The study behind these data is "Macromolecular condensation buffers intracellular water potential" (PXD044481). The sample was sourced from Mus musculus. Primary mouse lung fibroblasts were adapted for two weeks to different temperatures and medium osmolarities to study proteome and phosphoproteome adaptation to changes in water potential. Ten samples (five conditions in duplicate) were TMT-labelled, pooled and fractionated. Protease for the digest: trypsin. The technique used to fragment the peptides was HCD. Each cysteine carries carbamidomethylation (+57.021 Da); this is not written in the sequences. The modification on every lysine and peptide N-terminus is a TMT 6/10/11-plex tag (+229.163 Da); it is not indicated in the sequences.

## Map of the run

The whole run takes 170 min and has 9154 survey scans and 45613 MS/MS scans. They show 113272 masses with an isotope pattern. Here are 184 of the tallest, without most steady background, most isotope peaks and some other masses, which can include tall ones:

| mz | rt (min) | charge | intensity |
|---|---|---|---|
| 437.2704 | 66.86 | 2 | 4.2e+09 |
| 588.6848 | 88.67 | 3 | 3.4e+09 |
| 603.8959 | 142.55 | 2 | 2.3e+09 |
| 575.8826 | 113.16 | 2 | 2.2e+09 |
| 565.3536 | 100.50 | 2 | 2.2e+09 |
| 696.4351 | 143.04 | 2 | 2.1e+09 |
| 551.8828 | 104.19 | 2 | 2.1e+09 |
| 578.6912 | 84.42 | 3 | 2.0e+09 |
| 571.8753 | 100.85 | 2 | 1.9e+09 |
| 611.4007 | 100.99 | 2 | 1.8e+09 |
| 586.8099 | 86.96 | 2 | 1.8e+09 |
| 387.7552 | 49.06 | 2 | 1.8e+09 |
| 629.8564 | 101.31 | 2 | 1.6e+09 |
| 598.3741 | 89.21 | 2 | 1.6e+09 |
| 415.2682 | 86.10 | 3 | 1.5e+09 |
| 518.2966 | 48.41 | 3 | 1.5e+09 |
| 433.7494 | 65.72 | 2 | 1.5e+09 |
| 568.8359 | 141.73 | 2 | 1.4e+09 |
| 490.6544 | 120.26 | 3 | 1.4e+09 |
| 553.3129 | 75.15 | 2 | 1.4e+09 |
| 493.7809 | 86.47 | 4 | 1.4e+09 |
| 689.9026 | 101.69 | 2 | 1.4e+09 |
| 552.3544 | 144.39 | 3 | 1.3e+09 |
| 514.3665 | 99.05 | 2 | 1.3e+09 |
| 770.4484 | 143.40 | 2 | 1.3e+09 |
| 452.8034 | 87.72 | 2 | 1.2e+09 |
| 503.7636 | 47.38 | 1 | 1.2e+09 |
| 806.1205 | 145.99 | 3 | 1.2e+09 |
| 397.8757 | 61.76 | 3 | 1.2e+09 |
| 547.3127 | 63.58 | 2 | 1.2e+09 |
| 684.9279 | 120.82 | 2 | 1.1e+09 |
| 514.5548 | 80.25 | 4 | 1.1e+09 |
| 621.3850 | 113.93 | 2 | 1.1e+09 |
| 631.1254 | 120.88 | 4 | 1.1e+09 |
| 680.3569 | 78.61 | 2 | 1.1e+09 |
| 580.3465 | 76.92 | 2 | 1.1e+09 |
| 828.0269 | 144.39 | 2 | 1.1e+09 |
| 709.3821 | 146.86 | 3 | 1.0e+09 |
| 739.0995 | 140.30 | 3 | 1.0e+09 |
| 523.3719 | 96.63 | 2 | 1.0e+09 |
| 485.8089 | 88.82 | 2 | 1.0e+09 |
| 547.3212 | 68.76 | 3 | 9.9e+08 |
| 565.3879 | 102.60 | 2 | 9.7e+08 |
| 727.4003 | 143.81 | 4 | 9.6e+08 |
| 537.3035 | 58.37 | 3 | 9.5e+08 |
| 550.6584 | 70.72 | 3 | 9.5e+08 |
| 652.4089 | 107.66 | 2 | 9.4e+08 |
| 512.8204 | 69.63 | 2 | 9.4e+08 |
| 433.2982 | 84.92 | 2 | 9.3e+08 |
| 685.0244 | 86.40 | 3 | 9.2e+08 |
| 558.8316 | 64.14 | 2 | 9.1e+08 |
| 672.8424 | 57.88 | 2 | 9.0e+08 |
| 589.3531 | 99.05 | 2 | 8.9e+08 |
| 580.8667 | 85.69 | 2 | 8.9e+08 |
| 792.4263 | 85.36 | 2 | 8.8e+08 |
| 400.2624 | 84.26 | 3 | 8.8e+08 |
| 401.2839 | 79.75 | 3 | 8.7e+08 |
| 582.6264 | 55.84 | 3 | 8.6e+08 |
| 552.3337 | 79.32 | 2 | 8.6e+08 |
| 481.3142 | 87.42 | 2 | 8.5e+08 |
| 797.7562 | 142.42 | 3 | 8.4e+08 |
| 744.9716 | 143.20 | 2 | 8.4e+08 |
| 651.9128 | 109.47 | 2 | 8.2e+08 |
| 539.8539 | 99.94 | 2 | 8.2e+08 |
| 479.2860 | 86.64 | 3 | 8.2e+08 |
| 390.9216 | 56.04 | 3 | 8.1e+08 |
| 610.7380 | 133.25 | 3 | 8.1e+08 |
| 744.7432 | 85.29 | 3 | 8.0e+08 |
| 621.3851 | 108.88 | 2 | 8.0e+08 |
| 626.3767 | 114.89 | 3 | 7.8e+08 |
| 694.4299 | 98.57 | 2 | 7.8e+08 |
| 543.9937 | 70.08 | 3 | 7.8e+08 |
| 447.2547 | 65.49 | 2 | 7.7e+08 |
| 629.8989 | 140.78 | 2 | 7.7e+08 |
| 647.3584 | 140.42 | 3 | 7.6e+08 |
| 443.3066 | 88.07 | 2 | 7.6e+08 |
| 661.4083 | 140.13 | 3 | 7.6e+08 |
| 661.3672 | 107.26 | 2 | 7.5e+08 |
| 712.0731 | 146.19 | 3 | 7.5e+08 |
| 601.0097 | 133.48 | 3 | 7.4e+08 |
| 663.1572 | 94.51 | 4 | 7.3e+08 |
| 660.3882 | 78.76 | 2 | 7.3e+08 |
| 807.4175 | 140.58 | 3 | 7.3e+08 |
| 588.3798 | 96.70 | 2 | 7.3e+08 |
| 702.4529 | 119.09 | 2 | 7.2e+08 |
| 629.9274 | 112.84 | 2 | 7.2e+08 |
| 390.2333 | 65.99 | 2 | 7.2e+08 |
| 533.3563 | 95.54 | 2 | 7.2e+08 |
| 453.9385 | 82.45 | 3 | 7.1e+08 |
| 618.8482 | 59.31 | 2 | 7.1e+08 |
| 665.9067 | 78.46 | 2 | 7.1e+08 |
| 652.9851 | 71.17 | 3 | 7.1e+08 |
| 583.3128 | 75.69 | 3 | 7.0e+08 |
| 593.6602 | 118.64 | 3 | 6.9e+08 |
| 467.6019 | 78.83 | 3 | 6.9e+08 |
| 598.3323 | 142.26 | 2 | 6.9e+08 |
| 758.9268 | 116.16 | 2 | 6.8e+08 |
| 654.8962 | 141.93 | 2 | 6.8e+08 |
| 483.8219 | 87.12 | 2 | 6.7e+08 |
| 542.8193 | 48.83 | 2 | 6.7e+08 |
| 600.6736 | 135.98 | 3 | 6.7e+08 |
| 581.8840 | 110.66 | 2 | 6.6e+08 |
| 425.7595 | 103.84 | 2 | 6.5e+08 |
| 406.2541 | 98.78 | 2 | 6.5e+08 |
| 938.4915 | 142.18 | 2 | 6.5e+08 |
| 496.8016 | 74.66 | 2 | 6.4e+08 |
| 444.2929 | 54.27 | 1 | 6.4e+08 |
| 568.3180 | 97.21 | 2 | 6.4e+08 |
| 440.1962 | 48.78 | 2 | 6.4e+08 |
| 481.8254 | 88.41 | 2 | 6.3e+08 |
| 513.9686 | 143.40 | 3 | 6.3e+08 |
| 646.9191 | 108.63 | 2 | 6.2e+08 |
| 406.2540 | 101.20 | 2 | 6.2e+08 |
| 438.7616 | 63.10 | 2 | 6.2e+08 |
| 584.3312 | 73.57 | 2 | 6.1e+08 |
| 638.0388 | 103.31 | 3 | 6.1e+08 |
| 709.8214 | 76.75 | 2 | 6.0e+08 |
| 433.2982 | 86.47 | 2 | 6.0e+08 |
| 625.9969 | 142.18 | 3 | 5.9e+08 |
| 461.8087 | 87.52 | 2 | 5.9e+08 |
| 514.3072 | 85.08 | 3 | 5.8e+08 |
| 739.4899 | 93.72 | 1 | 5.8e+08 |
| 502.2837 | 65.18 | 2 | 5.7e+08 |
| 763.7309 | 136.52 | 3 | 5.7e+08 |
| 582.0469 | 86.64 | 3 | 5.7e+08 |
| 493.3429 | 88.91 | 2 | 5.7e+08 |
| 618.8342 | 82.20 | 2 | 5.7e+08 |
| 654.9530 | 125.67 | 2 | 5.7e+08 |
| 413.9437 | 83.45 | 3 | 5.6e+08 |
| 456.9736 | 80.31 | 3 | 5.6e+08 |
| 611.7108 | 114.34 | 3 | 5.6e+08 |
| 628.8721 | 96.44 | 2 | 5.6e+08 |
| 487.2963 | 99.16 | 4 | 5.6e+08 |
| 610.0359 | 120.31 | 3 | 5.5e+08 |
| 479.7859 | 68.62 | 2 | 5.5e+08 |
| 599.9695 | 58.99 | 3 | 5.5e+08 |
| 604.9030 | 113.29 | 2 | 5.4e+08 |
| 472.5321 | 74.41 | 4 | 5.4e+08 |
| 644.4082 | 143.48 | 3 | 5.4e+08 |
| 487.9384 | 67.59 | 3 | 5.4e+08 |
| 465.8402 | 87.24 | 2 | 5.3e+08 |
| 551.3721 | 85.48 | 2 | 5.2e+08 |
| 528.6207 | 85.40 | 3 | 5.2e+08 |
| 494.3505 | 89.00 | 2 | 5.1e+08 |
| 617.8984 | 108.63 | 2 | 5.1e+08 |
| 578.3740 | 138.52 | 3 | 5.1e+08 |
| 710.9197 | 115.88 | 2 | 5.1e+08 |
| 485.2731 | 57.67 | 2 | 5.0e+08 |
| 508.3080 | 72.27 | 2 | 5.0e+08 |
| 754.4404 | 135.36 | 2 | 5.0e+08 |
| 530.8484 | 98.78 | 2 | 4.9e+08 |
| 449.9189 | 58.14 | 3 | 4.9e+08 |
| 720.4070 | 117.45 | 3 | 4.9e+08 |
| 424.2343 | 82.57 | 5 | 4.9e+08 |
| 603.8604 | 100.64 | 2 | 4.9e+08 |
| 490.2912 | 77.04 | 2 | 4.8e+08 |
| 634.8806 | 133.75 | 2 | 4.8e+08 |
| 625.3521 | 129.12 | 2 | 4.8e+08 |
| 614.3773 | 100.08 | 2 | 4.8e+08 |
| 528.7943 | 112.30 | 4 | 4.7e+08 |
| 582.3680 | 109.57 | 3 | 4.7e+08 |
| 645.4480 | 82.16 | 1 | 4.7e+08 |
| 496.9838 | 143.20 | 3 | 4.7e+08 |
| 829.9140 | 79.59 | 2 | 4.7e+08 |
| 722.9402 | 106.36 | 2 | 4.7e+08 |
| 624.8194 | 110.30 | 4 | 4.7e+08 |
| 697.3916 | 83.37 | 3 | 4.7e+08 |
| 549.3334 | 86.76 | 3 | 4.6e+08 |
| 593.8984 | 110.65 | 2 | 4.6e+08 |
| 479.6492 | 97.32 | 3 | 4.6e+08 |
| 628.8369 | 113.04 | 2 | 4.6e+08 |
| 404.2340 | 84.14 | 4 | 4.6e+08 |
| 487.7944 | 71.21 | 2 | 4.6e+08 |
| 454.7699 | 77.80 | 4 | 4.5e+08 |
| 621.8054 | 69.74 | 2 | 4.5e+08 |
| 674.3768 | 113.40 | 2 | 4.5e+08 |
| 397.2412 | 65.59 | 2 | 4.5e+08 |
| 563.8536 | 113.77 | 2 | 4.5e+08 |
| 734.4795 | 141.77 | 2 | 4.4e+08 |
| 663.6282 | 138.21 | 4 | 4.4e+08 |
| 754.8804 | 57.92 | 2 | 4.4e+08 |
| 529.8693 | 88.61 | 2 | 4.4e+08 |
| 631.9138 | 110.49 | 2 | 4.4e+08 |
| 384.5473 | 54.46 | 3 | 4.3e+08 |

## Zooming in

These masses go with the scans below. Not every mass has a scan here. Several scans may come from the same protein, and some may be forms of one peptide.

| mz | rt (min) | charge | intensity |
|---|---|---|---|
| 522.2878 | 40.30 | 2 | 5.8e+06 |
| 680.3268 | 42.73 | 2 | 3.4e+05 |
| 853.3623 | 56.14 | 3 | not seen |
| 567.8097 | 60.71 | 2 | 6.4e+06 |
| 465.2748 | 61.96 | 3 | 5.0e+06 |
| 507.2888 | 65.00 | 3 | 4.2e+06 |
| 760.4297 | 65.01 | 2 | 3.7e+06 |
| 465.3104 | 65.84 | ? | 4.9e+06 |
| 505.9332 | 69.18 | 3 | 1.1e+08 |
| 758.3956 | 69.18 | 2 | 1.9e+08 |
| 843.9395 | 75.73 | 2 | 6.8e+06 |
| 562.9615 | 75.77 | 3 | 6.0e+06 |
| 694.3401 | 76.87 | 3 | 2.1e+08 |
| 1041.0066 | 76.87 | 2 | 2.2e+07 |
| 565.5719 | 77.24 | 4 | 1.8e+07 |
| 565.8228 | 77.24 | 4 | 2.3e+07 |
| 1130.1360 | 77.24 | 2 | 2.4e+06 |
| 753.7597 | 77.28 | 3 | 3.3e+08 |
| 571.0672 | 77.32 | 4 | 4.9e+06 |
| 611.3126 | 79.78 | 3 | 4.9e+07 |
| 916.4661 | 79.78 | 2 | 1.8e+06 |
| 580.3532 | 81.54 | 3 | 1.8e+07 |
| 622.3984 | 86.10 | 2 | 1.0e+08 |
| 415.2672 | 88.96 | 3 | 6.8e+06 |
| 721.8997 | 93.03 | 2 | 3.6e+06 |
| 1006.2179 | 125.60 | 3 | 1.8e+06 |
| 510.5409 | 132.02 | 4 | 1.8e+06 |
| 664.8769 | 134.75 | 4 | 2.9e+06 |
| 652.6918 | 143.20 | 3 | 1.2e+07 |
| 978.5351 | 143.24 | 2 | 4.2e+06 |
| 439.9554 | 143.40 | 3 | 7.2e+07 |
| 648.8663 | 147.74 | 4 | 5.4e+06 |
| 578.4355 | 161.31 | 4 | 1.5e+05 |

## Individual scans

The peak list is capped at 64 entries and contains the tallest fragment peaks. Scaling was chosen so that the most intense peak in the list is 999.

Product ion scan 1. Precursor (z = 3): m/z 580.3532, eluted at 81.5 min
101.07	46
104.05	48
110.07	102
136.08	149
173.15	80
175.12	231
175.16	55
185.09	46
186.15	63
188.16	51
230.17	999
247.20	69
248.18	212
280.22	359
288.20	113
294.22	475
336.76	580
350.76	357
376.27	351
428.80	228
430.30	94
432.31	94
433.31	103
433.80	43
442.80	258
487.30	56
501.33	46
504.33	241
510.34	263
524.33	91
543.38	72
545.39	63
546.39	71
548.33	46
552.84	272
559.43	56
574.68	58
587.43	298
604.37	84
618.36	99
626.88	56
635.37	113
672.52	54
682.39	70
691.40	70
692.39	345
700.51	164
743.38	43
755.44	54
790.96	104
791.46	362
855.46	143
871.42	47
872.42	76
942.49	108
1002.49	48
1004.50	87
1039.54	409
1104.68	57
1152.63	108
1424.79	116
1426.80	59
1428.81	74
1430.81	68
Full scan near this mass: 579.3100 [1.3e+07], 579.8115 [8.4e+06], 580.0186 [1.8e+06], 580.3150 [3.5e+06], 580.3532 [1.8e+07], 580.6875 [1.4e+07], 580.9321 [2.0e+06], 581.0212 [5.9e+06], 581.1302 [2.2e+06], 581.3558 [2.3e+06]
Annotated peaks:
  376.27 y1 +K
  504.33 y2 +Q
  635.37 y3 +M
  692.39 y4 +G
  855.46 y5 +Y
  942.49 y6 +S
  1039.54 y7 +P
  1152.63 y8 +L
  587.43 b1 +K
  294.22 b1^2
  700.51 b2 +L
  350.76 b2^2
  442.80 b4^2 +PS
  524.33 b5^2 +Y
  1104.68 b6 +G
  552.84 b6^2
  618.36 b7^2 +M
  682.39 b8^2 +Q
  487.30 y2-17
  433.80 b4-18^2
  559.43 a1
  672.52 a2
  574.68 precursor-17^3
  185.09 int. PS
  101.07 imm Q
  104.05 imm M
  136.08 imm Y
  230.17 intact tag
Proposed sequence: KLPSYGMQK (near certain)
From: ATP-dependent DNA/RNA helicase DHX36 (Dhx36, Q8VHK9)

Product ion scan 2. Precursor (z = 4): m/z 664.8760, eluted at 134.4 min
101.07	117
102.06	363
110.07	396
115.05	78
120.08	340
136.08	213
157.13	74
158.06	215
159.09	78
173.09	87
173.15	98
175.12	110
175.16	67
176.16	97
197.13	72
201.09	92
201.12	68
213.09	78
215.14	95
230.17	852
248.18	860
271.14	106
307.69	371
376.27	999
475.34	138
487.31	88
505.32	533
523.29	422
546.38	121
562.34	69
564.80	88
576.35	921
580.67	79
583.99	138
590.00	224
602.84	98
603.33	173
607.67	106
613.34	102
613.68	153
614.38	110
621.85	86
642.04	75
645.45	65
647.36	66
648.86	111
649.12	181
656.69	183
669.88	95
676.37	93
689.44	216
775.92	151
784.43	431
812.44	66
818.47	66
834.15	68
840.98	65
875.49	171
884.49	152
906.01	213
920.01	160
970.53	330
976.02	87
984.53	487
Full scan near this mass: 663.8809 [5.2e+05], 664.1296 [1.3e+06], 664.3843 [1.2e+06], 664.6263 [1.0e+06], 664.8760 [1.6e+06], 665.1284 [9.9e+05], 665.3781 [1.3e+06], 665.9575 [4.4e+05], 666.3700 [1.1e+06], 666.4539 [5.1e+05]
Annotated peaks:
  376.27 y1 +K
  505.32 y2 +E
  576.35 y3 +A
  689.44 y4 +I
  602.84 y9^2
  614.38 b3 +RLD
  307.69 b3^2
  621.85 b8^2
  784.43 b11^2 +LPD
  523.29 b11^3
  840.98 b12^2 +I
  884.49 b13^2 +S
  590.00 b13^3
  920.01 b14^2 +A
  613.68 b14^3
  984.53 b15^2 +E
  656.69 b15^3
  487.31 y2-18
  613.34 b8-17^2
  669.88 b9-17^2
  775.92 b11-17^2
  875.49 b13-18^2
  976.02 b15-17^2
  173.09 int. AE-28
  201.09 int. AE
  201.12 int. IS
  213.09 int. PD
  102.06 imm E
  230.17 intact tag
Proposed sequence: RLDTEELRLPDISAEIAEK (near certain)
From: Choline kinase alpha (Chka, O54804)

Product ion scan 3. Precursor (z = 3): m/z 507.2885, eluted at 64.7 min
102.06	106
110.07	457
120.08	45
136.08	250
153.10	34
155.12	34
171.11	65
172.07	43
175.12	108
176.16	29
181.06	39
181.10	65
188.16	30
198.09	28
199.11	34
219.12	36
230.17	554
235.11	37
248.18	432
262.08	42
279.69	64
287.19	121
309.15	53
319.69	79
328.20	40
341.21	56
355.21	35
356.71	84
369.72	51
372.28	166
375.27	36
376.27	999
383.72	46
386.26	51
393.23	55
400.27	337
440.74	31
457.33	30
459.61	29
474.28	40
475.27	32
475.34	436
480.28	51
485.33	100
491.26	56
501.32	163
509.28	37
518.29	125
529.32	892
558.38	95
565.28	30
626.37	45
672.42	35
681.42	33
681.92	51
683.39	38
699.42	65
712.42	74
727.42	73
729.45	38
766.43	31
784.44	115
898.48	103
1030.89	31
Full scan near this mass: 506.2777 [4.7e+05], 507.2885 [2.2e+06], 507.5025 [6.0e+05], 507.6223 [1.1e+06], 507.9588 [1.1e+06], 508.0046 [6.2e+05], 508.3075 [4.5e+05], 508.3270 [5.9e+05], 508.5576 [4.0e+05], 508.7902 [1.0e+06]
Annotated peaks:
  376.27 y1 +K
  475.34 y2 +V
  287.19 b1 +G
  400.27 b2 +I
  529.32 b3 +E
  626.37 b4 +P
  727.42 b5 +T
  784.44 b6 +G
  898.48 b7 +N
  457.33 y2-18
  558.38 y3-64
  672.42 y4-64
  729.45 y5-64
  766.43 b6-18
  372.28 a2
  501.32 a3
  699.42 a5
  171.11 int. PT-28
  172.07 int. GN
  181.10 int. PT-18
  199.11 int. PT
  262.08 int. NM[+15.9949]
  102.06 imm E
  230.17 intact tag
Proposed sequence: GIEPTGNM[+15.9949]VK (near certain)
From: Filamin-A (Flna, Q8BTM8) (or a close relative)

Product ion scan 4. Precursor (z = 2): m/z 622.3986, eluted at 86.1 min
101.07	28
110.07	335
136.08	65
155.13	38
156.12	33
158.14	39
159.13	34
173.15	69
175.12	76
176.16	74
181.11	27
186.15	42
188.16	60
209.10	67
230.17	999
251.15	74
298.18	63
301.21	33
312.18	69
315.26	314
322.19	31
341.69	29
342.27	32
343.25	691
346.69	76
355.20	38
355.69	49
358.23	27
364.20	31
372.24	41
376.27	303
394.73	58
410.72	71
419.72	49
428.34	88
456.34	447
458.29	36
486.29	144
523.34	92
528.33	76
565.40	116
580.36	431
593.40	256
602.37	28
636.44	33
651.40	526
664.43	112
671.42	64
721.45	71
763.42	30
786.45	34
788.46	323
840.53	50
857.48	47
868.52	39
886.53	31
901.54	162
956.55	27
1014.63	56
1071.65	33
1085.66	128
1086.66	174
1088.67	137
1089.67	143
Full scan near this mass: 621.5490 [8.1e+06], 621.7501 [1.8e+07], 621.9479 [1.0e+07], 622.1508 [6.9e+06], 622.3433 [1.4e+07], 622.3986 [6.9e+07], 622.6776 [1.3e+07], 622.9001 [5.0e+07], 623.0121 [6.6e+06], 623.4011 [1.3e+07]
Annotated peaks:
  376.27 y1 +K
  523.34 y2 +F
  580.36 y3 +G
  651.40 y4 +A
  788.46 y5 +H
  394.73 y5^2
  901.54 y6 +L
  343.25 b1 +L
  456.34 b2 +L
  593.40 b3 +H
  664.43 b4 +A
  721.45 b5 +G
  868.52 b6 +F
  315.26 a1
  428.34 a2
  565.40 a3
  636.44 a4
  840.53 a6
  181.11 int. HA-28
  209.10 int. HA
  251.15 int. LH
  322.19 int. LHA
  110.07 imm H
  230.17 intact tag
Proposed sequence: LLHAGFK (likely); or ILHAGFK (long shot)
From: Prothrombin (F2, P00735, Bos taurus), a common contaminant

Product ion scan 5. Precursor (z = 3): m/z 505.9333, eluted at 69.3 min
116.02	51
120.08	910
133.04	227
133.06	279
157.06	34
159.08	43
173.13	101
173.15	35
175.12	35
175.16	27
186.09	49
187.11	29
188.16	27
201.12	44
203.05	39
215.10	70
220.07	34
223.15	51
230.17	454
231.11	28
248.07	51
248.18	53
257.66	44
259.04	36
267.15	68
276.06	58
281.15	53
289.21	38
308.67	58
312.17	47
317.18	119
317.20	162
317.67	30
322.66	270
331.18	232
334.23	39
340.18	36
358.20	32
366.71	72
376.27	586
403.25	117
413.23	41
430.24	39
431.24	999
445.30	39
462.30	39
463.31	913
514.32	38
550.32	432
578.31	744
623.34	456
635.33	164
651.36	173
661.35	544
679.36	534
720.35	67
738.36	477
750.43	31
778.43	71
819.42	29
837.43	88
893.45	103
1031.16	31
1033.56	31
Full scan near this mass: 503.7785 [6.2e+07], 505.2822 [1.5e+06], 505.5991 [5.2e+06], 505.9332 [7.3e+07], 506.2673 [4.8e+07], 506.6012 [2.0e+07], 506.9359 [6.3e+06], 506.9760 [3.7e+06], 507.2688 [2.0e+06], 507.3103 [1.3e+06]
Annotated peaks:
  376.27 y1 +K
  463.31 y2 +S
  623.34 y3 +C
  312.17 y3^2
  738.36 y4 +D
  837.43 y5 +V
  317.20 b1 +S
  431.24 b2 +N
  578.31 b3 +F
  679.36 b4 +T
  778.43 b5 +V
  893.45 b6 +D
  445.30 y2-18
  223.15 y2-18^2
  720.35 y4-18
  819.42 y5-18
  413.23 b2-18
  661.35 b4-18
  289.21 a1
  403.25 a2
  550.32 a3
  651.36 a4
  750.43 a5
  173.13 int. TV-28
  187.11 int. VD-28
  201.12 int. TV
  215.10 int. VD
  220.07 int. CS-28
  248.07 int. CS
  276.06 int. DC
  120.08 imm F
  133.04 imm C(cam)
  230.17 intact tag
Proposed sequence: SNFTVDCSK (near certain)
From: Filamin-A (Flna, Q8BTM8)

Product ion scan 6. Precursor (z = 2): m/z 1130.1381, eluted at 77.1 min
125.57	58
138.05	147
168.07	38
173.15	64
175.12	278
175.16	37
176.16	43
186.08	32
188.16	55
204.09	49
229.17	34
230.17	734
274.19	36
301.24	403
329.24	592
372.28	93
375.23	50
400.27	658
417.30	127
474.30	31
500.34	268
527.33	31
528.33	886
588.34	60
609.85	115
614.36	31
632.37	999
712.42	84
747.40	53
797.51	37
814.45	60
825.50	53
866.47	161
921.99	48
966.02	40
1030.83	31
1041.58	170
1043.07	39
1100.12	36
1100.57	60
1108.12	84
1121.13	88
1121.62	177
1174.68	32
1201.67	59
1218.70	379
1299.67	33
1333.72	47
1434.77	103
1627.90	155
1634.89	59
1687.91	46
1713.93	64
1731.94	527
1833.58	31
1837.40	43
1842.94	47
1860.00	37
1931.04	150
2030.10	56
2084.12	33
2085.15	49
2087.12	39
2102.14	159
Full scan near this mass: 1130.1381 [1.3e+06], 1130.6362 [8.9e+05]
Annotated peaks:
  175.12 y1 +R
  274.19 y2 +V
  375.23 y3 +T
  474.30 y4 +V
  632.37 y6 +GT
  747.40 y7 +D
  1218.70 y9 +NK
  609.85 y9^2
  1333.72 y10 +D
  1434.77 y11 +T
  1634.89 y13 +SI
  1731.94 y14 +P
  866.47 y14^2
  1860.00 y15 +Q
  1931.04 y16 +A
  966.02 y16^2
  329.24 b1 +V
  400.27 b2 +A
  528.33 b3 +Q
  712.42 b5 +PS
  825.50 b6 +I
  1041.58 b8 +TD
  1627.90 b11 +NKD
  814.45 b11^2
  2085.15 b16
  1043.07 b16^2
  614.36 y6-18
  1201.67 y9-17
  1713.93 y14-18
  921.99 y15-17^2
  301.24 a1
  372.28 a2
  500.34 a3
  797.51 a6
  1121.13 precursor-18^2
  1121.62 precursor-17^2
  230.17 intact tag
Proposed sequence: VAQPSITDNKDGTVTVR (near certain)
From: Filamin-A (Flna, Q8BTM8)

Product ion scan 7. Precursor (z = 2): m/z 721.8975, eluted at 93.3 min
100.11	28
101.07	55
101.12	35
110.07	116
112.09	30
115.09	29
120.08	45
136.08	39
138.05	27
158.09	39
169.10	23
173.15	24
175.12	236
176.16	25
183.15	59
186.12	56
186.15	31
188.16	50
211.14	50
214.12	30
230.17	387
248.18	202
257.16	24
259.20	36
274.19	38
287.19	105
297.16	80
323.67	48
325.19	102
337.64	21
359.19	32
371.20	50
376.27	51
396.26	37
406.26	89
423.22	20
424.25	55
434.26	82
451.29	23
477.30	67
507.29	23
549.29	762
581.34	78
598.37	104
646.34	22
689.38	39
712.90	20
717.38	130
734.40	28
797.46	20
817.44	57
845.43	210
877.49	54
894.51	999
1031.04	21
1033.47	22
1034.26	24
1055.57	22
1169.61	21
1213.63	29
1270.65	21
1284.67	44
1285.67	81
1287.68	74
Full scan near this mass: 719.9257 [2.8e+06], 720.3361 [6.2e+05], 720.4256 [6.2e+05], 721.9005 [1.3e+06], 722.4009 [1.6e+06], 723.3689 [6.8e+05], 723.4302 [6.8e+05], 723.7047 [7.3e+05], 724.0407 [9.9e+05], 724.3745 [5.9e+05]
Annotated peaks:
  175.12 y1 +R
  274.19 y2 +V
  598.37 y5 +PLN
  797.46 y7 +AQ
  894.51 y8 +P
  287.19 b1 +G
  434.26 b2 +F
  549.29 b3 +D
  646.34 b4 +P
  717.38 b5 +A
  845.43 b6 +Q
  1055.57 b8 +PL
  1169.61 b9 +N
  158.09 y1-17
  257.16 y2-17
  371.20 y3-17
  581.34 y5-17
  877.49 y8-17
  259.20 a1
  406.26 a2
  689.38 a5
  817.44 a6
  712.90 precursor-18^2
  169.10 int. PA
  183.15 int. PL-28
  186.12 int. NV-28
  211.14 int. PL
  214.12 int. NV
  297.16 int. PAQ
  325.19 int. PLN
  424.25 int. PLNV
  507.29 int. PAQPL
  101.07 imm Q
  112.09 imm R-17
  120.08 imm F
  230.17 intact tag
Proposed sequence: GFDPAQPLNVR (near certain)
From: Nuclear pore complex protein Nup160 (Nup160, Q9Z0W3)

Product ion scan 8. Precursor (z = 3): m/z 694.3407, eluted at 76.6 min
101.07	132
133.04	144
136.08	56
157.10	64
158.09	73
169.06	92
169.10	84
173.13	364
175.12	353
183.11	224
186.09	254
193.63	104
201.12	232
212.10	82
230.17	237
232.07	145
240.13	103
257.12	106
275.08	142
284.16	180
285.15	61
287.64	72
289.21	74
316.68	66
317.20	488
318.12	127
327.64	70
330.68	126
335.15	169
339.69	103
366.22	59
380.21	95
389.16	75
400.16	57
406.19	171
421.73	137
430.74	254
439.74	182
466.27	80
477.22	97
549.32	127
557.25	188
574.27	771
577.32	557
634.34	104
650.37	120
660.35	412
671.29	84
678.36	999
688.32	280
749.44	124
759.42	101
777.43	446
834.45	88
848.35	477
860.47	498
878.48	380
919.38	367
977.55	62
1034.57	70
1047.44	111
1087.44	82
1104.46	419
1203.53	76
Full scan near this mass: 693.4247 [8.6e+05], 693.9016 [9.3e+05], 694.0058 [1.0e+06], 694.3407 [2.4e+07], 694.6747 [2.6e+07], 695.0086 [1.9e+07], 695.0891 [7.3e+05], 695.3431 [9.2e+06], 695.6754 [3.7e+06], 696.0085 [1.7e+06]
Annotated peaks:
  175.12 y1 +R
  335.15 y2 +C
  406.19 y3 +A
  477.22 y4 +A
  574.27 y5 +P
  287.64 y5^2
  688.32 y6 +N
  848.35 y7 +C
  919.38 y8 +A
  1047.44 y9 +Q
  1104.46 y10 +G
  1203.53 y11 +V
  317.20 b1 +S
  577.32 b3 +PY
  678.36 b4 +T
  777.43 b5 +V
  878.48 b6 +T
  977.55 b7 +V
  1034.57 b8 +G
  158.09 y1-17
  318.12 y2-17
  389.16 y3-17
  557.25 y5-17
  671.29 y6-17
  1087.44 y10-17
  660.35 b4-18
  759.42 b5-18
  860.47 b6-18
  289.21 a1
  549.32 a3
  650.37 a4
  749.44 a5
  157.10 int. VG
  169.10 int. PA
  173.13 int. TV-28
  183.11 int. TV-18
  186.09 int. GQ
  201.12 int. TV
  212.10 int. NP
  232.07 int. AC
  240.13 int. PAA
  257.12 int. GQA
  275.08 int. CN
  285.15 int. VGQ
  400.16 int. PAAC
  101.07 imm Q
  133.04 imm C(cam)
  136.08 imm Y
  230.17 intact tag
Proposed sequence: SPYTVTVGQACNPAACR (near certain)
From: Filamin-A (Flna, Q8BTM8)

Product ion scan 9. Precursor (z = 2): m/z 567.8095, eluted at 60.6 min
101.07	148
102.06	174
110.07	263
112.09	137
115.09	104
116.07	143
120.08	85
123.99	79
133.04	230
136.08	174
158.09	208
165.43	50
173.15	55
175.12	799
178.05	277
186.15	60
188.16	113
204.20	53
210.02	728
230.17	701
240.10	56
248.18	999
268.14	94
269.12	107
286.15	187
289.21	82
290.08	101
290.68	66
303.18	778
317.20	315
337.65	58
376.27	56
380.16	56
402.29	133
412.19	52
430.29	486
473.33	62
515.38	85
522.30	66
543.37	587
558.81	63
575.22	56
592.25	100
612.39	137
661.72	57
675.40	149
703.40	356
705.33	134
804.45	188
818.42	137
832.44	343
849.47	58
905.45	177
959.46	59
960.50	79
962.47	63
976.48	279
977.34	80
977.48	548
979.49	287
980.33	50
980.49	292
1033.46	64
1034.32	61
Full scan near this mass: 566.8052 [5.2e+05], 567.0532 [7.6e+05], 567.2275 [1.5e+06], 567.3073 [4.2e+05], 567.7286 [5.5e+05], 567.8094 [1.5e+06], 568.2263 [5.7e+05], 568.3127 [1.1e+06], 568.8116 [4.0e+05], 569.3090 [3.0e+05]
Annotated peaks:
  175.12 y1 +R
  303.18 y2 +Q
  592.25 y4 +CE
  705.33 y5 +L
  818.42 y6 +L
  317.20 b1 +S
  430.29 b2 +L
  543.37 b3 +L
  703.40 b4 +C
  832.44 b5 +E
  960.50 b6 +Q
  158.09 y1-17
  286.15 y2-17
  575.22 y4-17
  289.21 a1
  402.29 a2
  515.38 a3
  675.40 a4
  804.45 a5
  558.81 precursor-18^2
  101.07 imm Q
  102.06 imm E
  112.09 imm R-17
  133.04 imm C(cam)
  230.17 intact tag
Proposed sequence: SLLCEQR (near certain)
From: Vacuolar protein sorting-associated protein 33A (Vps33a, Q9D2N9)

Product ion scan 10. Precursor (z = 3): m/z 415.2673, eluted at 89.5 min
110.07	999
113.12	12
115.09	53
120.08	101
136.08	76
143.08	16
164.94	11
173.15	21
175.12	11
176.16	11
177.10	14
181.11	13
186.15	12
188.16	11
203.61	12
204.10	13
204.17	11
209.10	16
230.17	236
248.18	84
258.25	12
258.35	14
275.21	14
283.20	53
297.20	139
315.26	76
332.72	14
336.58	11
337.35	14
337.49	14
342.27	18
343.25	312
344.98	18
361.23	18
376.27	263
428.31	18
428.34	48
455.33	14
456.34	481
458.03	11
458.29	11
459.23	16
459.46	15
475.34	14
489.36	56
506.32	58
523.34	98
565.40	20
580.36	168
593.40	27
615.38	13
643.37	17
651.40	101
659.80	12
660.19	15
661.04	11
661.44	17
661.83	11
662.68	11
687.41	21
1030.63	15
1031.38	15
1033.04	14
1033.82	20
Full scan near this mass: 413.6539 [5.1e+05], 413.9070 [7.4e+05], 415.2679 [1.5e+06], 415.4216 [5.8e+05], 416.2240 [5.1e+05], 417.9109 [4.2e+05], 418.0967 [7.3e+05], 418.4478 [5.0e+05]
Annotated peaks:
  376.27 y1 +K
  523.34 y2 +F
  580.36 y3 +G
  651.40 y4 +A
  343.25 b1 +L
  456.34 b2 +L
  593.40 b3 +H
  297.20 b3^2
  332.72 b4^2 +A
  361.23 b5^2 +G
  506.32 y2-17
  315.26 a1
  428.34 a2
  565.40 a3
  181.11 int. HA-28
  209.10 int. HA
  110.07 imm H
  120.08 imm F
  230.17 intact tag
Proposed sequence: LLHAGFK (likely); or ILHAGFK (long shot)
From: Prothrombin (F2, P00735, Bos taurus), a common contaminant

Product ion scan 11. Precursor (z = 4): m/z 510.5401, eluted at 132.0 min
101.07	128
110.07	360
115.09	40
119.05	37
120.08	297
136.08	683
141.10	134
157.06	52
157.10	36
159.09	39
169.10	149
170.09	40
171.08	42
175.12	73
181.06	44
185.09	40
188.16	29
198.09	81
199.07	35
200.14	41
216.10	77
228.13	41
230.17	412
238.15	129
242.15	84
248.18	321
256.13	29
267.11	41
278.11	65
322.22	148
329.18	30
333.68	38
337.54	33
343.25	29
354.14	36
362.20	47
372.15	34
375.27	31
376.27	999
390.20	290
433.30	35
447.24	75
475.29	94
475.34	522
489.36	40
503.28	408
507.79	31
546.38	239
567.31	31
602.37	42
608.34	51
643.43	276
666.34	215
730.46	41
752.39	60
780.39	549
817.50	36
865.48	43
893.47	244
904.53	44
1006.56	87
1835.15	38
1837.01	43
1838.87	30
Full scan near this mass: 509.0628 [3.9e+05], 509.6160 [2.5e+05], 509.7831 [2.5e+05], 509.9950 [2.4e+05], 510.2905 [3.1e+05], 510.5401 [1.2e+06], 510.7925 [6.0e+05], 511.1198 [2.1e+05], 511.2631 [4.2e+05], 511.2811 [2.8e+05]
Annotated peaks:
  376.27 y1 +K
  475.34 y2 +V
  546.38 y3 +A
  643.43 y4 +P
  322.22 y4^2
  730.46 y5 +S
  817.50 y6 +S
  904.53 y7 +S
  390.20 b1 +C
  503.28 b2 +I
  666.34 b3 +Y
  780.39 b4 +N
  893.47 b5 +L
  1006.56 b6 +L
  507.79 y8-18^2
  362.20 a1
  475.29 a2
  752.39 a4
  865.48 a5
  141.10 int. PA-28
  157.10 int. SP-28
  169.10 int. PA
  185.09 int. SP
  198.09 int. QS-18
  200.14 int. NL-28
  216.10 int. QS
  228.13 int. NL
  242.15 int. LQ
  256.13 int. SPA
  278.11 int. YN
  329.18 int. LQS
  101.07 imm Q
  136.08 imm Y
  230.17 intact tag
Proposed sequence: CIYNLLQSSSPAVK via the M+1 peak (near certain)
From: Coatomer subunit beta (Copb1, Q9JIF7)

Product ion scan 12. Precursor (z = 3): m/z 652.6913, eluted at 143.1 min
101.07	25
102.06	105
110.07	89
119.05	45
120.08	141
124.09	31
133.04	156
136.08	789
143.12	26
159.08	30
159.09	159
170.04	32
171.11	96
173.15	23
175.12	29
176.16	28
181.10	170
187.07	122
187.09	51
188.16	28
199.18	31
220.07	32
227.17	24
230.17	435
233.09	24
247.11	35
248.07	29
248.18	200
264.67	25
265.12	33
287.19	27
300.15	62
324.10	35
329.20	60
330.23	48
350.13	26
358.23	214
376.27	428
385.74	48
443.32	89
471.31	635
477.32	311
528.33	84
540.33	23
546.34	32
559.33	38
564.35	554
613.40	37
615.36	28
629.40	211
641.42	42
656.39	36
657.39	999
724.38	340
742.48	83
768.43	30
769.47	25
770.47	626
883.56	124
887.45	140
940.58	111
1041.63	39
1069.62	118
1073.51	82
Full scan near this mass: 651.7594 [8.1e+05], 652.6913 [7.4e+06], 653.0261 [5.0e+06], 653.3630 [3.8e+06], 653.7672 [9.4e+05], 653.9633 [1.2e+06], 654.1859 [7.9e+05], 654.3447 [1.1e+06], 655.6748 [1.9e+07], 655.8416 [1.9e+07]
Annotated peaks:
  376.27 y1 +K
  477.32 y2 +T
  564.35 y3 +S
  724.38 y4 +C
  887.45 y5 +Y
  1073.51 y7 +GE
  287.19 b1 +G
  358.23 b2 +A
  471.31 b3 +L
  657.39 b4 +W
  770.47 b5 +I
  883.56 b6 +L
  940.58 b7 +G
  1069.62 b8 +E
  546.34 y3-18
  330.23 a2
  443.32 a3
  629.40 a4
  742.48 a5
  1041.63 a8
  143.12 int. LG-28
  159.08 int. GE-28
  171.11 int. LG
  187.07 int. GE
  199.18 int. IL-28
  220.07 int. CS-28
  227.17 int. IL
  248.07 int. CS
  300.15 int. LGE
  324.10 int. YC
  350.13 int. GEY
  102.06 imm E
  133.04 imm C(cam)
  136.08 imm Y
  159.09 imm W
  230.17 intact tag
Proposed sequence: GALWILGEYCSTK (near certain)
From: Coatomer subunit beta (Copb1, Q9JIF7)

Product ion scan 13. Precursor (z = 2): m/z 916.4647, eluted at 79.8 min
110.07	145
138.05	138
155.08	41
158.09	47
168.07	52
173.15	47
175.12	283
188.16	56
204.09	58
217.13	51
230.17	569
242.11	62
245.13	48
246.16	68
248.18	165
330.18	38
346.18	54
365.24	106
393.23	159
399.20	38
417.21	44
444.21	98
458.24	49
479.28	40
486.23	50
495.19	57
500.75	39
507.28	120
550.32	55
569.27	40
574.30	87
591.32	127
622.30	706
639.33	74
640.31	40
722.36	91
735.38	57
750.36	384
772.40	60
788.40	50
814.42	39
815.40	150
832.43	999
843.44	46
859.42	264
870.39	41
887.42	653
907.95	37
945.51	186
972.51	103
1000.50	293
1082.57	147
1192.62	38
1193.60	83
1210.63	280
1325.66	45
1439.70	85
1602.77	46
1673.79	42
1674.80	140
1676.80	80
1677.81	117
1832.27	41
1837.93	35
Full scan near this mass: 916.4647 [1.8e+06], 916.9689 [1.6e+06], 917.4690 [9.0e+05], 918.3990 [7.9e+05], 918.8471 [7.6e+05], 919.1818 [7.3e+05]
Annotated peaks:
  175.12 y1 +R
  246.16 y2 +A
  591.32 y5 +PFT
  735.38 y7 +GS
  832.43 y8 +P
  945.51 y9 +I
  1082.57 y10 +H
  1210.63 y11 +Q
  1325.66 y12 +D
  1439.70 y13 +N
  393.23 b1 +Y
  507.28 b2 +N
  622.30 b3 +D
  750.36 b4 +Q
  887.42 b5 +H
  1000.50 b6 +I
  158.09 y1-17
  330.18 y3-17
  574.30 y5-17
  814.42 y8-18
  815.40 y8-17
  1192.62 y11-18
  1193.60 y11-17
  870.39 b5-17
  365.24 a1
  479.28 a2
  722.36 a4
  859.42 a5
  972.51 a6
  907.95 precursor-17^2
  155.08 int. PG
  217.13 int. PF-28
  242.11 int. PGS
  245.13 int. PF
  346.18 int. PFT
  417.21 int. PFTA
  486.23 int. PGSPF
  495.19 int. NDQH
  110.07 imm H
  230.17 intact tag
Proposed sequence: YNDQHIPGSPFTAR (near certain)
From: Filamin-A (Flna, Q8BTM8)

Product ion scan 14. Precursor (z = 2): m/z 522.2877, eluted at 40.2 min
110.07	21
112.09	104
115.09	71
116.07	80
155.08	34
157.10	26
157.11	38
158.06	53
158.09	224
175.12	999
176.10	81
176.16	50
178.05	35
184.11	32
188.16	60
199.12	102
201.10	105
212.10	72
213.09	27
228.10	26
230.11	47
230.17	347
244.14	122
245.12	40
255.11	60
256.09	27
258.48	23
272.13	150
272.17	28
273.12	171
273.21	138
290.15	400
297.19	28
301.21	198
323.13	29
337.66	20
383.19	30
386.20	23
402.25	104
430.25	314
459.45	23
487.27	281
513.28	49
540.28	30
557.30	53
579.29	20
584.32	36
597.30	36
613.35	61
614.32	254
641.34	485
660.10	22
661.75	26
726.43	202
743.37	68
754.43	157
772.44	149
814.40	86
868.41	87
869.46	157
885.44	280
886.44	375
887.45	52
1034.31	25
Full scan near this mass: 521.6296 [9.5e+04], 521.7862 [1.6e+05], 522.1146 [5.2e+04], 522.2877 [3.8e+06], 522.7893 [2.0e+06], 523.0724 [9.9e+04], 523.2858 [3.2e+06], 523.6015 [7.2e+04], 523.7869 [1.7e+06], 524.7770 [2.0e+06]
Annotated peaks:
  175.12 y1 +R
  290.15 y2 +N[+0.9840]
  557.30 y5 +PGL
  614.32 y6 +G
  743.37 y7 +E
  301.21 b1 +A
  430.25 b2 +E
  487.27 b3 +G
  584.32 b4 +P
  641.34 b5 +G
  754.43 b6 +L
  869.46 b7 +N[+0.9840]
  157.11 y1-18
  158.09 y1-17
  272.13 y2-18
  273.12 y2-17
  386.20 y3-17
  540.28 y5-17
  597.30 y6-17
  273.21 a1
  402.25 a2
  613.35 a5
  726.43 a6
  513.28 precursor-18^2
  155.08 int. GP
  212.10 int. GPG
  383.19 int. PGLN[+0.9840]
  112.09 imm R-17
  230.17 intact tag
Proposed sequence: AEGPGLN[+0.9840]R (near certain)
From: Filamin-A (Flna, Q8BTM8)

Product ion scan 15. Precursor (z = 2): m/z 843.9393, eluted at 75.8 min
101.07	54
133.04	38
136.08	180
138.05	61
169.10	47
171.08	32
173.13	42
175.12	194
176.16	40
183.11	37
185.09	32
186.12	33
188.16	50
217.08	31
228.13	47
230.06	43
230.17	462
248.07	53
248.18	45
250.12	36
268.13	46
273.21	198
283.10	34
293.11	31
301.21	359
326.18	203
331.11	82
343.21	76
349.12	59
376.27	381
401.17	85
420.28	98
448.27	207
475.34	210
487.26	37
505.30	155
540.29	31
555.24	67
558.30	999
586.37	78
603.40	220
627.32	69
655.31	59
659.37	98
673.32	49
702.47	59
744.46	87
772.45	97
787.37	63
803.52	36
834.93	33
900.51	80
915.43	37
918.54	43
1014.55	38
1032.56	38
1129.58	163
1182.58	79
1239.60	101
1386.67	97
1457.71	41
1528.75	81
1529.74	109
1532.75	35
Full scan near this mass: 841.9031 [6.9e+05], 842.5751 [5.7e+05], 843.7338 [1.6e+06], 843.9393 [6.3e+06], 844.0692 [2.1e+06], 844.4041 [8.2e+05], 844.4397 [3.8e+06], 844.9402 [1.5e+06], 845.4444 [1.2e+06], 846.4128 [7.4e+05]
Annotated peaks:
  175.12 y1 +R
  343.21 y3 +PA
  487.26 y5 +GS
  558.30 y6 +A
  673.32 y7 +N[+0.9840]
  787.37 y9 +GG
  915.43 y10 +Q
  1182.58 y13 +PGL
  1239.60 y14 +G
  1386.67 y15 +F
  301.21 b1 +A
  448.27 b2 +F
  505.30 b3 +G
  659.37 b5 +PG
  772.45 b6 +L
  900.51 b7 +Q
  1014.55 b9 +GG
  1129.58 b10 +N[+0.9840]
  326.18 y3-17
  540.29 y6-18
  655.31 y7-18
  273.21 a1
  420.28 a2
  744.46 a6
  834.93 precursor-18^2
  169.10 int. PA
  185.09 int. SP
  101.07 imm Q
  230.17 intact tag
Proposed sequence: AFGPGLQGGN[+0.9840]AGSPAR (near certain)
From: Filamin-A (Flna, Q8BTM8)

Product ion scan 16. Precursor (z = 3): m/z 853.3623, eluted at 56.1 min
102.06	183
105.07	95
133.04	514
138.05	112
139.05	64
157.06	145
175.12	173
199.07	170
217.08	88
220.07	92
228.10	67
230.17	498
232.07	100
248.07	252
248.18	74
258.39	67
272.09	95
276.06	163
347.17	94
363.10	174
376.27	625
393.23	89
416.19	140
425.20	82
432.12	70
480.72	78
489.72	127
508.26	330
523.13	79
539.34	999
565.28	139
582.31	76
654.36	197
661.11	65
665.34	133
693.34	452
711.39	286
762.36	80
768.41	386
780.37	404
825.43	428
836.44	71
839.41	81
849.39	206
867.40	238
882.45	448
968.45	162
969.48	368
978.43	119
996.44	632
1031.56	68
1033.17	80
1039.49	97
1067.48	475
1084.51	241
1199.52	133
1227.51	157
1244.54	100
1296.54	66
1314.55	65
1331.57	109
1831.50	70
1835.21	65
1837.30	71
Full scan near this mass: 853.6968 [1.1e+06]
Annotated peaks:
  376.27 y1 +K
  539.34 y2 +Y
  654.36 y3 +D
  711.39 y4 +G
  768.41 y5 +G
  825.43 y6 +G
  882.45 y7 +G
  969.48 y8 +S
  1084.51 y9 +D
  1244.54 y10 +C
  1331.57 y11 +S
  393.23 b1 +Y
  508.26 b2 +D
  565.28 b3 +G
  693.34 b4 +Q
  780.37 b5 +S
  867.40 b6 +S
  996.44 b7 +E
  1067.48 b8 +A
  1227.51 b9 +C
  1314.55 b10 +S
  762.36 b5-18
  849.39 b6-18
  978.43 b7-18
  1296.54 b10-18
  665.34 a4
  839.41 a6
  968.45 a7
  1039.49 a8
  1199.52 a9
  199.07 int. SE-18
  217.08 int. SE
  220.07 int. CS-28
  232.07 int. AC
  248.07 int. CS
  276.06 int. CD
  363.10 int. SCD
  523.13 int. CSCD
  102.06 imm E
  133.04 imm C(cam)
  230.17 intact tag
Proposed sequence: YDGQSSEACSCDSGGGGDYK (near certain)
From: Extracellular sulfatase Sulf-2 (Sulf2, Q8CFG0)

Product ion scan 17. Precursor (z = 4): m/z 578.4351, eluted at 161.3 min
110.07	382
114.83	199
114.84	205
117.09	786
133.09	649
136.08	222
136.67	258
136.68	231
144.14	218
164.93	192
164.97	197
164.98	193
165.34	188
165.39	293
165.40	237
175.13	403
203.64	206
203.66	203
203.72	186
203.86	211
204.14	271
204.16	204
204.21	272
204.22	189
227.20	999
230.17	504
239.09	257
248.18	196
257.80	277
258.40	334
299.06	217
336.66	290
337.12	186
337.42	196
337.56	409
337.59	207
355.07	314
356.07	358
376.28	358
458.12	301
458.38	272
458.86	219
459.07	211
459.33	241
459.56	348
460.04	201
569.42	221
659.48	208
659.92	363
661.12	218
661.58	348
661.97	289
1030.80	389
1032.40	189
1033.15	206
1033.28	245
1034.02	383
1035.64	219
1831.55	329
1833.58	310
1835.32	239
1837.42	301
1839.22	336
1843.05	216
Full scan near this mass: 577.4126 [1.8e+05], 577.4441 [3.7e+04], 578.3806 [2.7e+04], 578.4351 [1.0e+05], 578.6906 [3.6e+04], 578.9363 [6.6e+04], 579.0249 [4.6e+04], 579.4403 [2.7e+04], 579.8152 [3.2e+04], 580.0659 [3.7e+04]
Annotated peaks: none
Proposed sequence: no peptide assigned

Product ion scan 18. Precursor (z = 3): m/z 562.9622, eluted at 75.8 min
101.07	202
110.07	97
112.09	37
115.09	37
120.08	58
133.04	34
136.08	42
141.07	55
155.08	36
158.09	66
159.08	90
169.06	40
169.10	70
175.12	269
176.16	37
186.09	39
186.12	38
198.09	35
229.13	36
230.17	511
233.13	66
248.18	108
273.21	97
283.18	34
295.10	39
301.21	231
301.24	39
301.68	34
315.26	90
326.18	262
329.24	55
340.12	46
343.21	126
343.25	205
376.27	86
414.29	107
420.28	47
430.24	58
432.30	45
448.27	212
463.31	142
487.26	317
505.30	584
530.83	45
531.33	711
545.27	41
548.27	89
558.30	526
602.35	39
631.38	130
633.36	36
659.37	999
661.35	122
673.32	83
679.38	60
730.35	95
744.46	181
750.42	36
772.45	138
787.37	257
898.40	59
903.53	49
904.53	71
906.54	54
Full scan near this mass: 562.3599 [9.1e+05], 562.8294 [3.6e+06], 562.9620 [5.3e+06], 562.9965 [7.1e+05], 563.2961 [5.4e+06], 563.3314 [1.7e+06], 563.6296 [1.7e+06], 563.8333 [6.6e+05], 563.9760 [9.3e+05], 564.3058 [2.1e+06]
The same neutral mass as scan 15, in a different charge state and at about the same time. The peaks in common include scan 15's b5, b6, y1, y3, y5, y6, y7 and y9.
Annotated peaks:
  175.12 y1 +R
  343.21 y3 +PA
  430.24 y4 +S
  487.26 y5 +G
  558.30 y6 +A
  673.32 y7 +N[+0.9840]
  730.35 y8 +G
  787.37 y9 +G
  301.21 b1 +A
  448.27 b2 +F
  505.30 b3 +G
  602.35 b4 +P
  659.37 b5 +G
  772.45 b6 +L
  158.09 y1-17
  229.13 y2-17
  326.18 y3-17
  898.40 y10-17
  273.21 a1
  420.28 a2
  631.38 a5
  744.46 a6
  155.08 int. GP
  169.10 int. PA
  186.09 int. QG
  101.07 imm Q
  112.09 imm R-17
  120.08 imm F
  230.17 intact tag
Proposed sequence: AFGPGLQGGN[+0.9840]AGSPAR (near certain)
From: Filamin-A (Flna, Q8BTM8)

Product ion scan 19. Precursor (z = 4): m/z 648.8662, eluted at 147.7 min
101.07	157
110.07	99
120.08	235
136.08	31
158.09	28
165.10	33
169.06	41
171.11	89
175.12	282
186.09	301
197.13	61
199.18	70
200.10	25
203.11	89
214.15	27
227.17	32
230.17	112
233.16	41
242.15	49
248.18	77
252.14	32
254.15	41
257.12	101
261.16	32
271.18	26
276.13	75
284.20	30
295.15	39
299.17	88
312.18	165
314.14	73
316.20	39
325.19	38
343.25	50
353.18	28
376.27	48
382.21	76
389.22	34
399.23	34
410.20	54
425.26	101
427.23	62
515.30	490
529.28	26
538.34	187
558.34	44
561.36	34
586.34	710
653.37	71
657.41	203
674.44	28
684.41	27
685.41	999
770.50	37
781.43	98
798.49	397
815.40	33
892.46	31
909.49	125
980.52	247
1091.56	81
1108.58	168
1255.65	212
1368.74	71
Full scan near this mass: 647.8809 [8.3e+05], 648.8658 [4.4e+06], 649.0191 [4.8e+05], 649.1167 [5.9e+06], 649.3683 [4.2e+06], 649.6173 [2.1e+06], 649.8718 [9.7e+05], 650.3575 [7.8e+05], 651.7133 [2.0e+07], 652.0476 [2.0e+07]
Annotated peaks:
  175.12 y1 +R
  312.18 y2 +H
  425.26 y3 +L
  538.34 y4 +L
  653.37 y5 +D
  781.43 y6 +Q
  909.49 y7 +Q
  980.52 y8 +A
  1108.58 y9 +Q
  1255.65 y10 +F
  1368.74 y11 +L
  343.25 b1 +L
  515.30 b3 +GD
  586.34 b4 +A
  685.41 b5 +V
  798.49 b6 +I
  158.09 y1-17
  295.15 y2-17
  261.16 y4-17^2
  892.46 y7-17
  1091.56 y9-17
  558.34 a4
  657.41 a5
  770.50 a6
  171.11 int. AV
  186.09 int. GQ
  199.18 int. IL-28
  200.10 int. QA
  214.15 int. QL-28
  227.17 int. IL
  242.15 int. QL
  257.12 int. QQ
  276.13 int. FQ
  284.20 int. AVI
  299.17 int. GQL
  314.14 int. GAGQ
  389.22 int. QLF
  101.07 imm Q
  110.07 imm H
  120.08 imm F
  230.17 intact tag
Proposed sequence: LGDAVILGAGQLFQAQQDLLHR (near certain)
From: Nuclear pore complex protein Nup160 (Nup160, Q9Z0W3)

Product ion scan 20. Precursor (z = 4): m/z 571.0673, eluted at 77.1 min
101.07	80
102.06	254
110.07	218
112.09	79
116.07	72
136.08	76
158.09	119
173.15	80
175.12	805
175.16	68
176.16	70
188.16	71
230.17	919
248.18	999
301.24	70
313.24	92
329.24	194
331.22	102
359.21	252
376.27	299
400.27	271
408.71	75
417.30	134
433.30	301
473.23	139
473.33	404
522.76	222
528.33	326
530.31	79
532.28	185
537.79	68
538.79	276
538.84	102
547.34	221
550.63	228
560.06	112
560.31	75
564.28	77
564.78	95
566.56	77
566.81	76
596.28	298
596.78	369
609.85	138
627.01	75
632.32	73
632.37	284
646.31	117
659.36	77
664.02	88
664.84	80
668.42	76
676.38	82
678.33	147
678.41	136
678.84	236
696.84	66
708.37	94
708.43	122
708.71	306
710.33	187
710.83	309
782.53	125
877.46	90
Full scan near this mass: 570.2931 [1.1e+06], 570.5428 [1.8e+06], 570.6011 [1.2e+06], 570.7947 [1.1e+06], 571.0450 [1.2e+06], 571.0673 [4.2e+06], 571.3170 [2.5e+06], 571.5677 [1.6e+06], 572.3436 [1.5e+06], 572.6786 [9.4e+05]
Annotated peaks:
  175.12 y1 +R
  632.37 y6
  609.85 y9^2 +NKD
  877.46 y14^2
  329.24 b1 +V
  400.27 b2 +A
  528.33 b3 +Q
  158.09 y1-17
  301.24 a1
  566.56 precursor-18^4
  566.81 precursor-17^4
  530.31 int. KDG
  101.07 imm Q
  112.09 imm R-17
  230.17 intact tag
Proposed sequence: VAQPSITDNKDGTVTVR plus a sodium ion in place of a proton (+21.982 Da), site not determined (toss-up)
From: Filamin-A (Flna, Q8BTM8), if the peptide is right

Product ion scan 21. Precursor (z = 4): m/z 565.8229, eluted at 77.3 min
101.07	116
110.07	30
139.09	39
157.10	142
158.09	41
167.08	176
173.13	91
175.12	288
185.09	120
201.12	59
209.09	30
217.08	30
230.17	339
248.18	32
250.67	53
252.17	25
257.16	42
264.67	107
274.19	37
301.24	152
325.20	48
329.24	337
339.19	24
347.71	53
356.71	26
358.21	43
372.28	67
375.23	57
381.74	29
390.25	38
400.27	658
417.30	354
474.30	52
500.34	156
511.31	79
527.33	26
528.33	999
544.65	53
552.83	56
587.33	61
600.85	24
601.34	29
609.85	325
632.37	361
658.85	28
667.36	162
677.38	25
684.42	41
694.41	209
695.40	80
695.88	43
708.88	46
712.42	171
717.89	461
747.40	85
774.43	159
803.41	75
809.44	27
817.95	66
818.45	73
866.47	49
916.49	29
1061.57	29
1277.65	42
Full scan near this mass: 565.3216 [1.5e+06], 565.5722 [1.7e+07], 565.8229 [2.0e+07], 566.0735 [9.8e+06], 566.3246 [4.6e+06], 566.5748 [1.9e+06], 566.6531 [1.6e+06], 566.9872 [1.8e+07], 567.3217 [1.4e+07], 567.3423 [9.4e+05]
Annotated peaks:
  175.12 y1 +R
  274.19 y2 +V
  375.23 y3 +T
  474.30 y4 +V
  632.37 y6 +GT
  747.40 y7 +D
  552.83 y8^2 +K
  609.85 y9^2 +N
  667.36 y10^2 +D
  717.89 y11^2 +T
  774.43 y12^2 +I
  817.95 y13^2 +S
  866.47 y14^2 +P
  329.24 b1 +V
  400.27 b2 +A
  528.33 b3 +Q
  712.42 b5 +PS
  158.09 y1-17
  257.16 y2-17
  358.21 y3-17
  600.85 y9-18^2
  601.34 y9-17^2
  658.85 y10-17^2
  708.88 y11-18^2
  809.44 y13-17^2
  511.31 b3-17
  694.41 b5-18
  695.40 b5-17
  301.24 a1
  372.28 a2
  500.34 a3
  684.42 a5
  157.10 int. PS-28
  167.08 int. PS-18
  173.13 int. SI-28
  185.09 int. PS
  201.12 int. SI
  217.08 int. TD
  587.33 int. DNK
  101.07 imm Q
  230.17 intact tag
  818.45 y13^2 isotope
Proposed sequence: VAQPSITDNKDGTVTVR via the M+1 peak (near certain)
From: Filamin-A (Flna, Q8BTM8)

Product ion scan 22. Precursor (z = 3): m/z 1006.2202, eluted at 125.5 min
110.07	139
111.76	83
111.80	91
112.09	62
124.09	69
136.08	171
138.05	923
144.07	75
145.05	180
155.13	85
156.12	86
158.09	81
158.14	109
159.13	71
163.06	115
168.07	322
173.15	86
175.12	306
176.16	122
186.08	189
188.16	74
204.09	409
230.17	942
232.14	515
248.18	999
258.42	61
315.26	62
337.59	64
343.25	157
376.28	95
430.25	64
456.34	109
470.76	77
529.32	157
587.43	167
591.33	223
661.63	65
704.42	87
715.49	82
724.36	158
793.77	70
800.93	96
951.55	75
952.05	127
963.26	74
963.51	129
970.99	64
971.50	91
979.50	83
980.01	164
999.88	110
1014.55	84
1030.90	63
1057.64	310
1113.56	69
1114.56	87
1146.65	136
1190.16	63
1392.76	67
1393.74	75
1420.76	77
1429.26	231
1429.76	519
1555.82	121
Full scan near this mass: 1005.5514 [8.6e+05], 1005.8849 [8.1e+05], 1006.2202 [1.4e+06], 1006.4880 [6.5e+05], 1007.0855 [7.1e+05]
Annotated peaks:
  175.12 y1 +R
  232.14 y2 +G
  724.36 y6
  1113.56 y9 +LFE
  979.50 y14^2
  587.43 b1 +K
  715.49 b2 +Q
  1057.64 b5 +VQD
  529.32 b5^2
  951.55 b10^2
  1420.76 b18^2
  158.09 y1-17
  970.99 y14-17^2
  999.88 precursor-17^3
  112.09 imm R-17
  136.08 imm Y
  230.17 intact tag
  952.05 b10^2 isotope
  971.50 y14-17^2 isotope
  980.01 y14^2 isotope
  1114.56 y9 isotope
Proposed sequence: KQVQDQTEKELFESYIEGR via the M+2 peak (very likely)
From: Prothrombin (F2, P00735, Bos taurus), a common contaminant

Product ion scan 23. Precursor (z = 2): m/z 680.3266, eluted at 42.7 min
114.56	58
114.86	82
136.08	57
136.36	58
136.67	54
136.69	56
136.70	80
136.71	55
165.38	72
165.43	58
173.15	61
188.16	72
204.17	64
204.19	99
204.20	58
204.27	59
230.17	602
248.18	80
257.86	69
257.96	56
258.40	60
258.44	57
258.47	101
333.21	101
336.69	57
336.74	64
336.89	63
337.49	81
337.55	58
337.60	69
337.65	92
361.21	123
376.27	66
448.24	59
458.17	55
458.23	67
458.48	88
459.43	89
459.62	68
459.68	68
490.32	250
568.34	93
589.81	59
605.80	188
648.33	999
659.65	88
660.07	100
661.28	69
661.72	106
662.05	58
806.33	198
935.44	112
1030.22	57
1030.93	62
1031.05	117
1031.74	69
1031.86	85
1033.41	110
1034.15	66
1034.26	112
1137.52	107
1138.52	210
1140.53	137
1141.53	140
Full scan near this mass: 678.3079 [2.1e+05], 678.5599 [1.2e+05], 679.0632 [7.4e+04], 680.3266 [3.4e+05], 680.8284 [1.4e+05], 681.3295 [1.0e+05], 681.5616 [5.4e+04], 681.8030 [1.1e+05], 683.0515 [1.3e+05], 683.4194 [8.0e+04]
Annotated peaks:
  376.27 y1 +K
  490.32 y2 +N
  361.21 b1 +M
  448.24 b2 +S
  935.44 y6-64
  806.33 b5-64
  333.21 a1
  648.33 precursor-64^2
  230.17 intact tag
Proposed sequence: MSCM[+15.9949]DNK (very likely)
From: Filamin-A (Flna, Q8BTM8)

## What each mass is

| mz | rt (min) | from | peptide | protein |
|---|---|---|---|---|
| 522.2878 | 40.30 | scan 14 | AEGPGLN[+0.9840]R | Flna |
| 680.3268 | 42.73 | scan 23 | MSCM[+15.9949]DNK | Flna |
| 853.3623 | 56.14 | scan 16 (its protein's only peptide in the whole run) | YDGQSSEACSCDSGGGGDYK | Sulf2 (rests on one peptide) |
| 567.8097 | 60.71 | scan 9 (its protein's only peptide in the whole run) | SLLCEQR | Vps33a (rests on one peptide) |
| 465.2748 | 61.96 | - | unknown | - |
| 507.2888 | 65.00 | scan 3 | GIEPTGNM[+15.9949]VK | Flna (or a close relative) |
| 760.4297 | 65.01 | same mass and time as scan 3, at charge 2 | GIEPTGNM[+15.9949]VK | Flna (or a close relative) |
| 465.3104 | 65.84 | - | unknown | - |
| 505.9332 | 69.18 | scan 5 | SNFTVDCSK | Flna |
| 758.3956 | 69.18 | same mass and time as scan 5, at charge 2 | SNFTVDCSK | Flna |
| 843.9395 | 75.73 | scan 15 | AFGPGLQGGN[+0.9840]AGSPAR | Flna |
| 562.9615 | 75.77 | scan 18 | AFGPGLQGGN[+0.9840]AGSPAR | Flna |
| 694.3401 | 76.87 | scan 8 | SPYTVTVGQACNPAACR | Flna |
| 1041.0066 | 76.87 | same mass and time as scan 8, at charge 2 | SPYTVTVGQACNPAACR | Flna |
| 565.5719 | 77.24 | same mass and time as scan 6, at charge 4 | VAQPSITDNKDGTVTVR | Flna |
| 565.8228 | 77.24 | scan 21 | VAQPSITDNKDGTVTVR via the M+1 peak | Flna |
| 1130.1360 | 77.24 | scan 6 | VAQPSITDNKDGTVTVR | Flna |
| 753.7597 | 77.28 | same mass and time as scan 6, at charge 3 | VAQPSITDNKDGTVTVR | Flna |
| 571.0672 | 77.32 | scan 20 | VAQPSITDNKDGTVTVR with a sodium ion in place of a proton (+21.982 Da) (unlocalised) (only a guess) | Flna, if the peptide is right |
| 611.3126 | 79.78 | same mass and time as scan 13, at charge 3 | YNDQHIPGSPFTAR | Flna |
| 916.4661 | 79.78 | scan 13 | YNDQHIPGSPFTAR | Flna |
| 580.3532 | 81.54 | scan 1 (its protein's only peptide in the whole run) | KLPSYGMQK | Dhx36 (rests on one peptide) |
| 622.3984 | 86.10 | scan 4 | LLHAGFK (I or L uncertain) | F2 of Bos taurus, a contaminant |
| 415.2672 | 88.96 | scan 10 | LLHAGFK (I or L uncertain) | F2 of Bos taurus, a contaminant |
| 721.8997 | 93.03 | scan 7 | GFDPAQPLNVR | Nup160 |
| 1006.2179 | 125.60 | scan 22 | KQVQDQTEKELFESYIEGR via the M+2 peak | F2 of Bos taurus, a contaminant |
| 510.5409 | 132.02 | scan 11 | CIYNLLQSSSPAVK via the M+1 peak | Copb1 |
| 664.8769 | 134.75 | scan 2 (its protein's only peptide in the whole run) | RLDTEELRLPDISAEIAEK | Chka (rests on one peptide) |
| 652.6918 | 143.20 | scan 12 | GALWILGEYCSTK | Copb1 |
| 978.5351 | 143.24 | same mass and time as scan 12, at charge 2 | GALWILGEYCSTK | Copb1 |
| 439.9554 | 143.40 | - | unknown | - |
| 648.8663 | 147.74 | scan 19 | LGDAVILGAGQLFQAQQDLLHR | Nup160 |
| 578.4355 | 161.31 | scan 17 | unknown | - |

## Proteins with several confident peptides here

- Scans 3, 5, 6, 8, 13, 14, 15, 18, 21 and 23: 8 peptides of Filamin-A (Flna, Q8BTM8). These scans cover residues 290-299, 468-484, 877-884, 1072-1087, 1400-1406, 1815-1831, 1938-1951 and 2576-2584 of its 2647 residues. 1 of the peptides could also come from a close relative. Scan 20 may belong here too.
- Scans 4, 10 and 22: 2 peptides of Prothrombin (F2, P00735, Bos taurus), a common contaminant. These scans cover residues 348-366 and 495-501 of its 625 residues.
- Scans 7 and 19: 2 peptides of Nuclear pore complex protein Nup160 (Nup160, Q9Z0W3). These scans cover residues 656-666 and 710-731 of its 1402 residues.
- Scans 11 and 12: 2 peptides of Coatomer subunit beta (Copb1, Q9JIF7). These scans cover residues 248-261 and 457-469 of its 953 residues.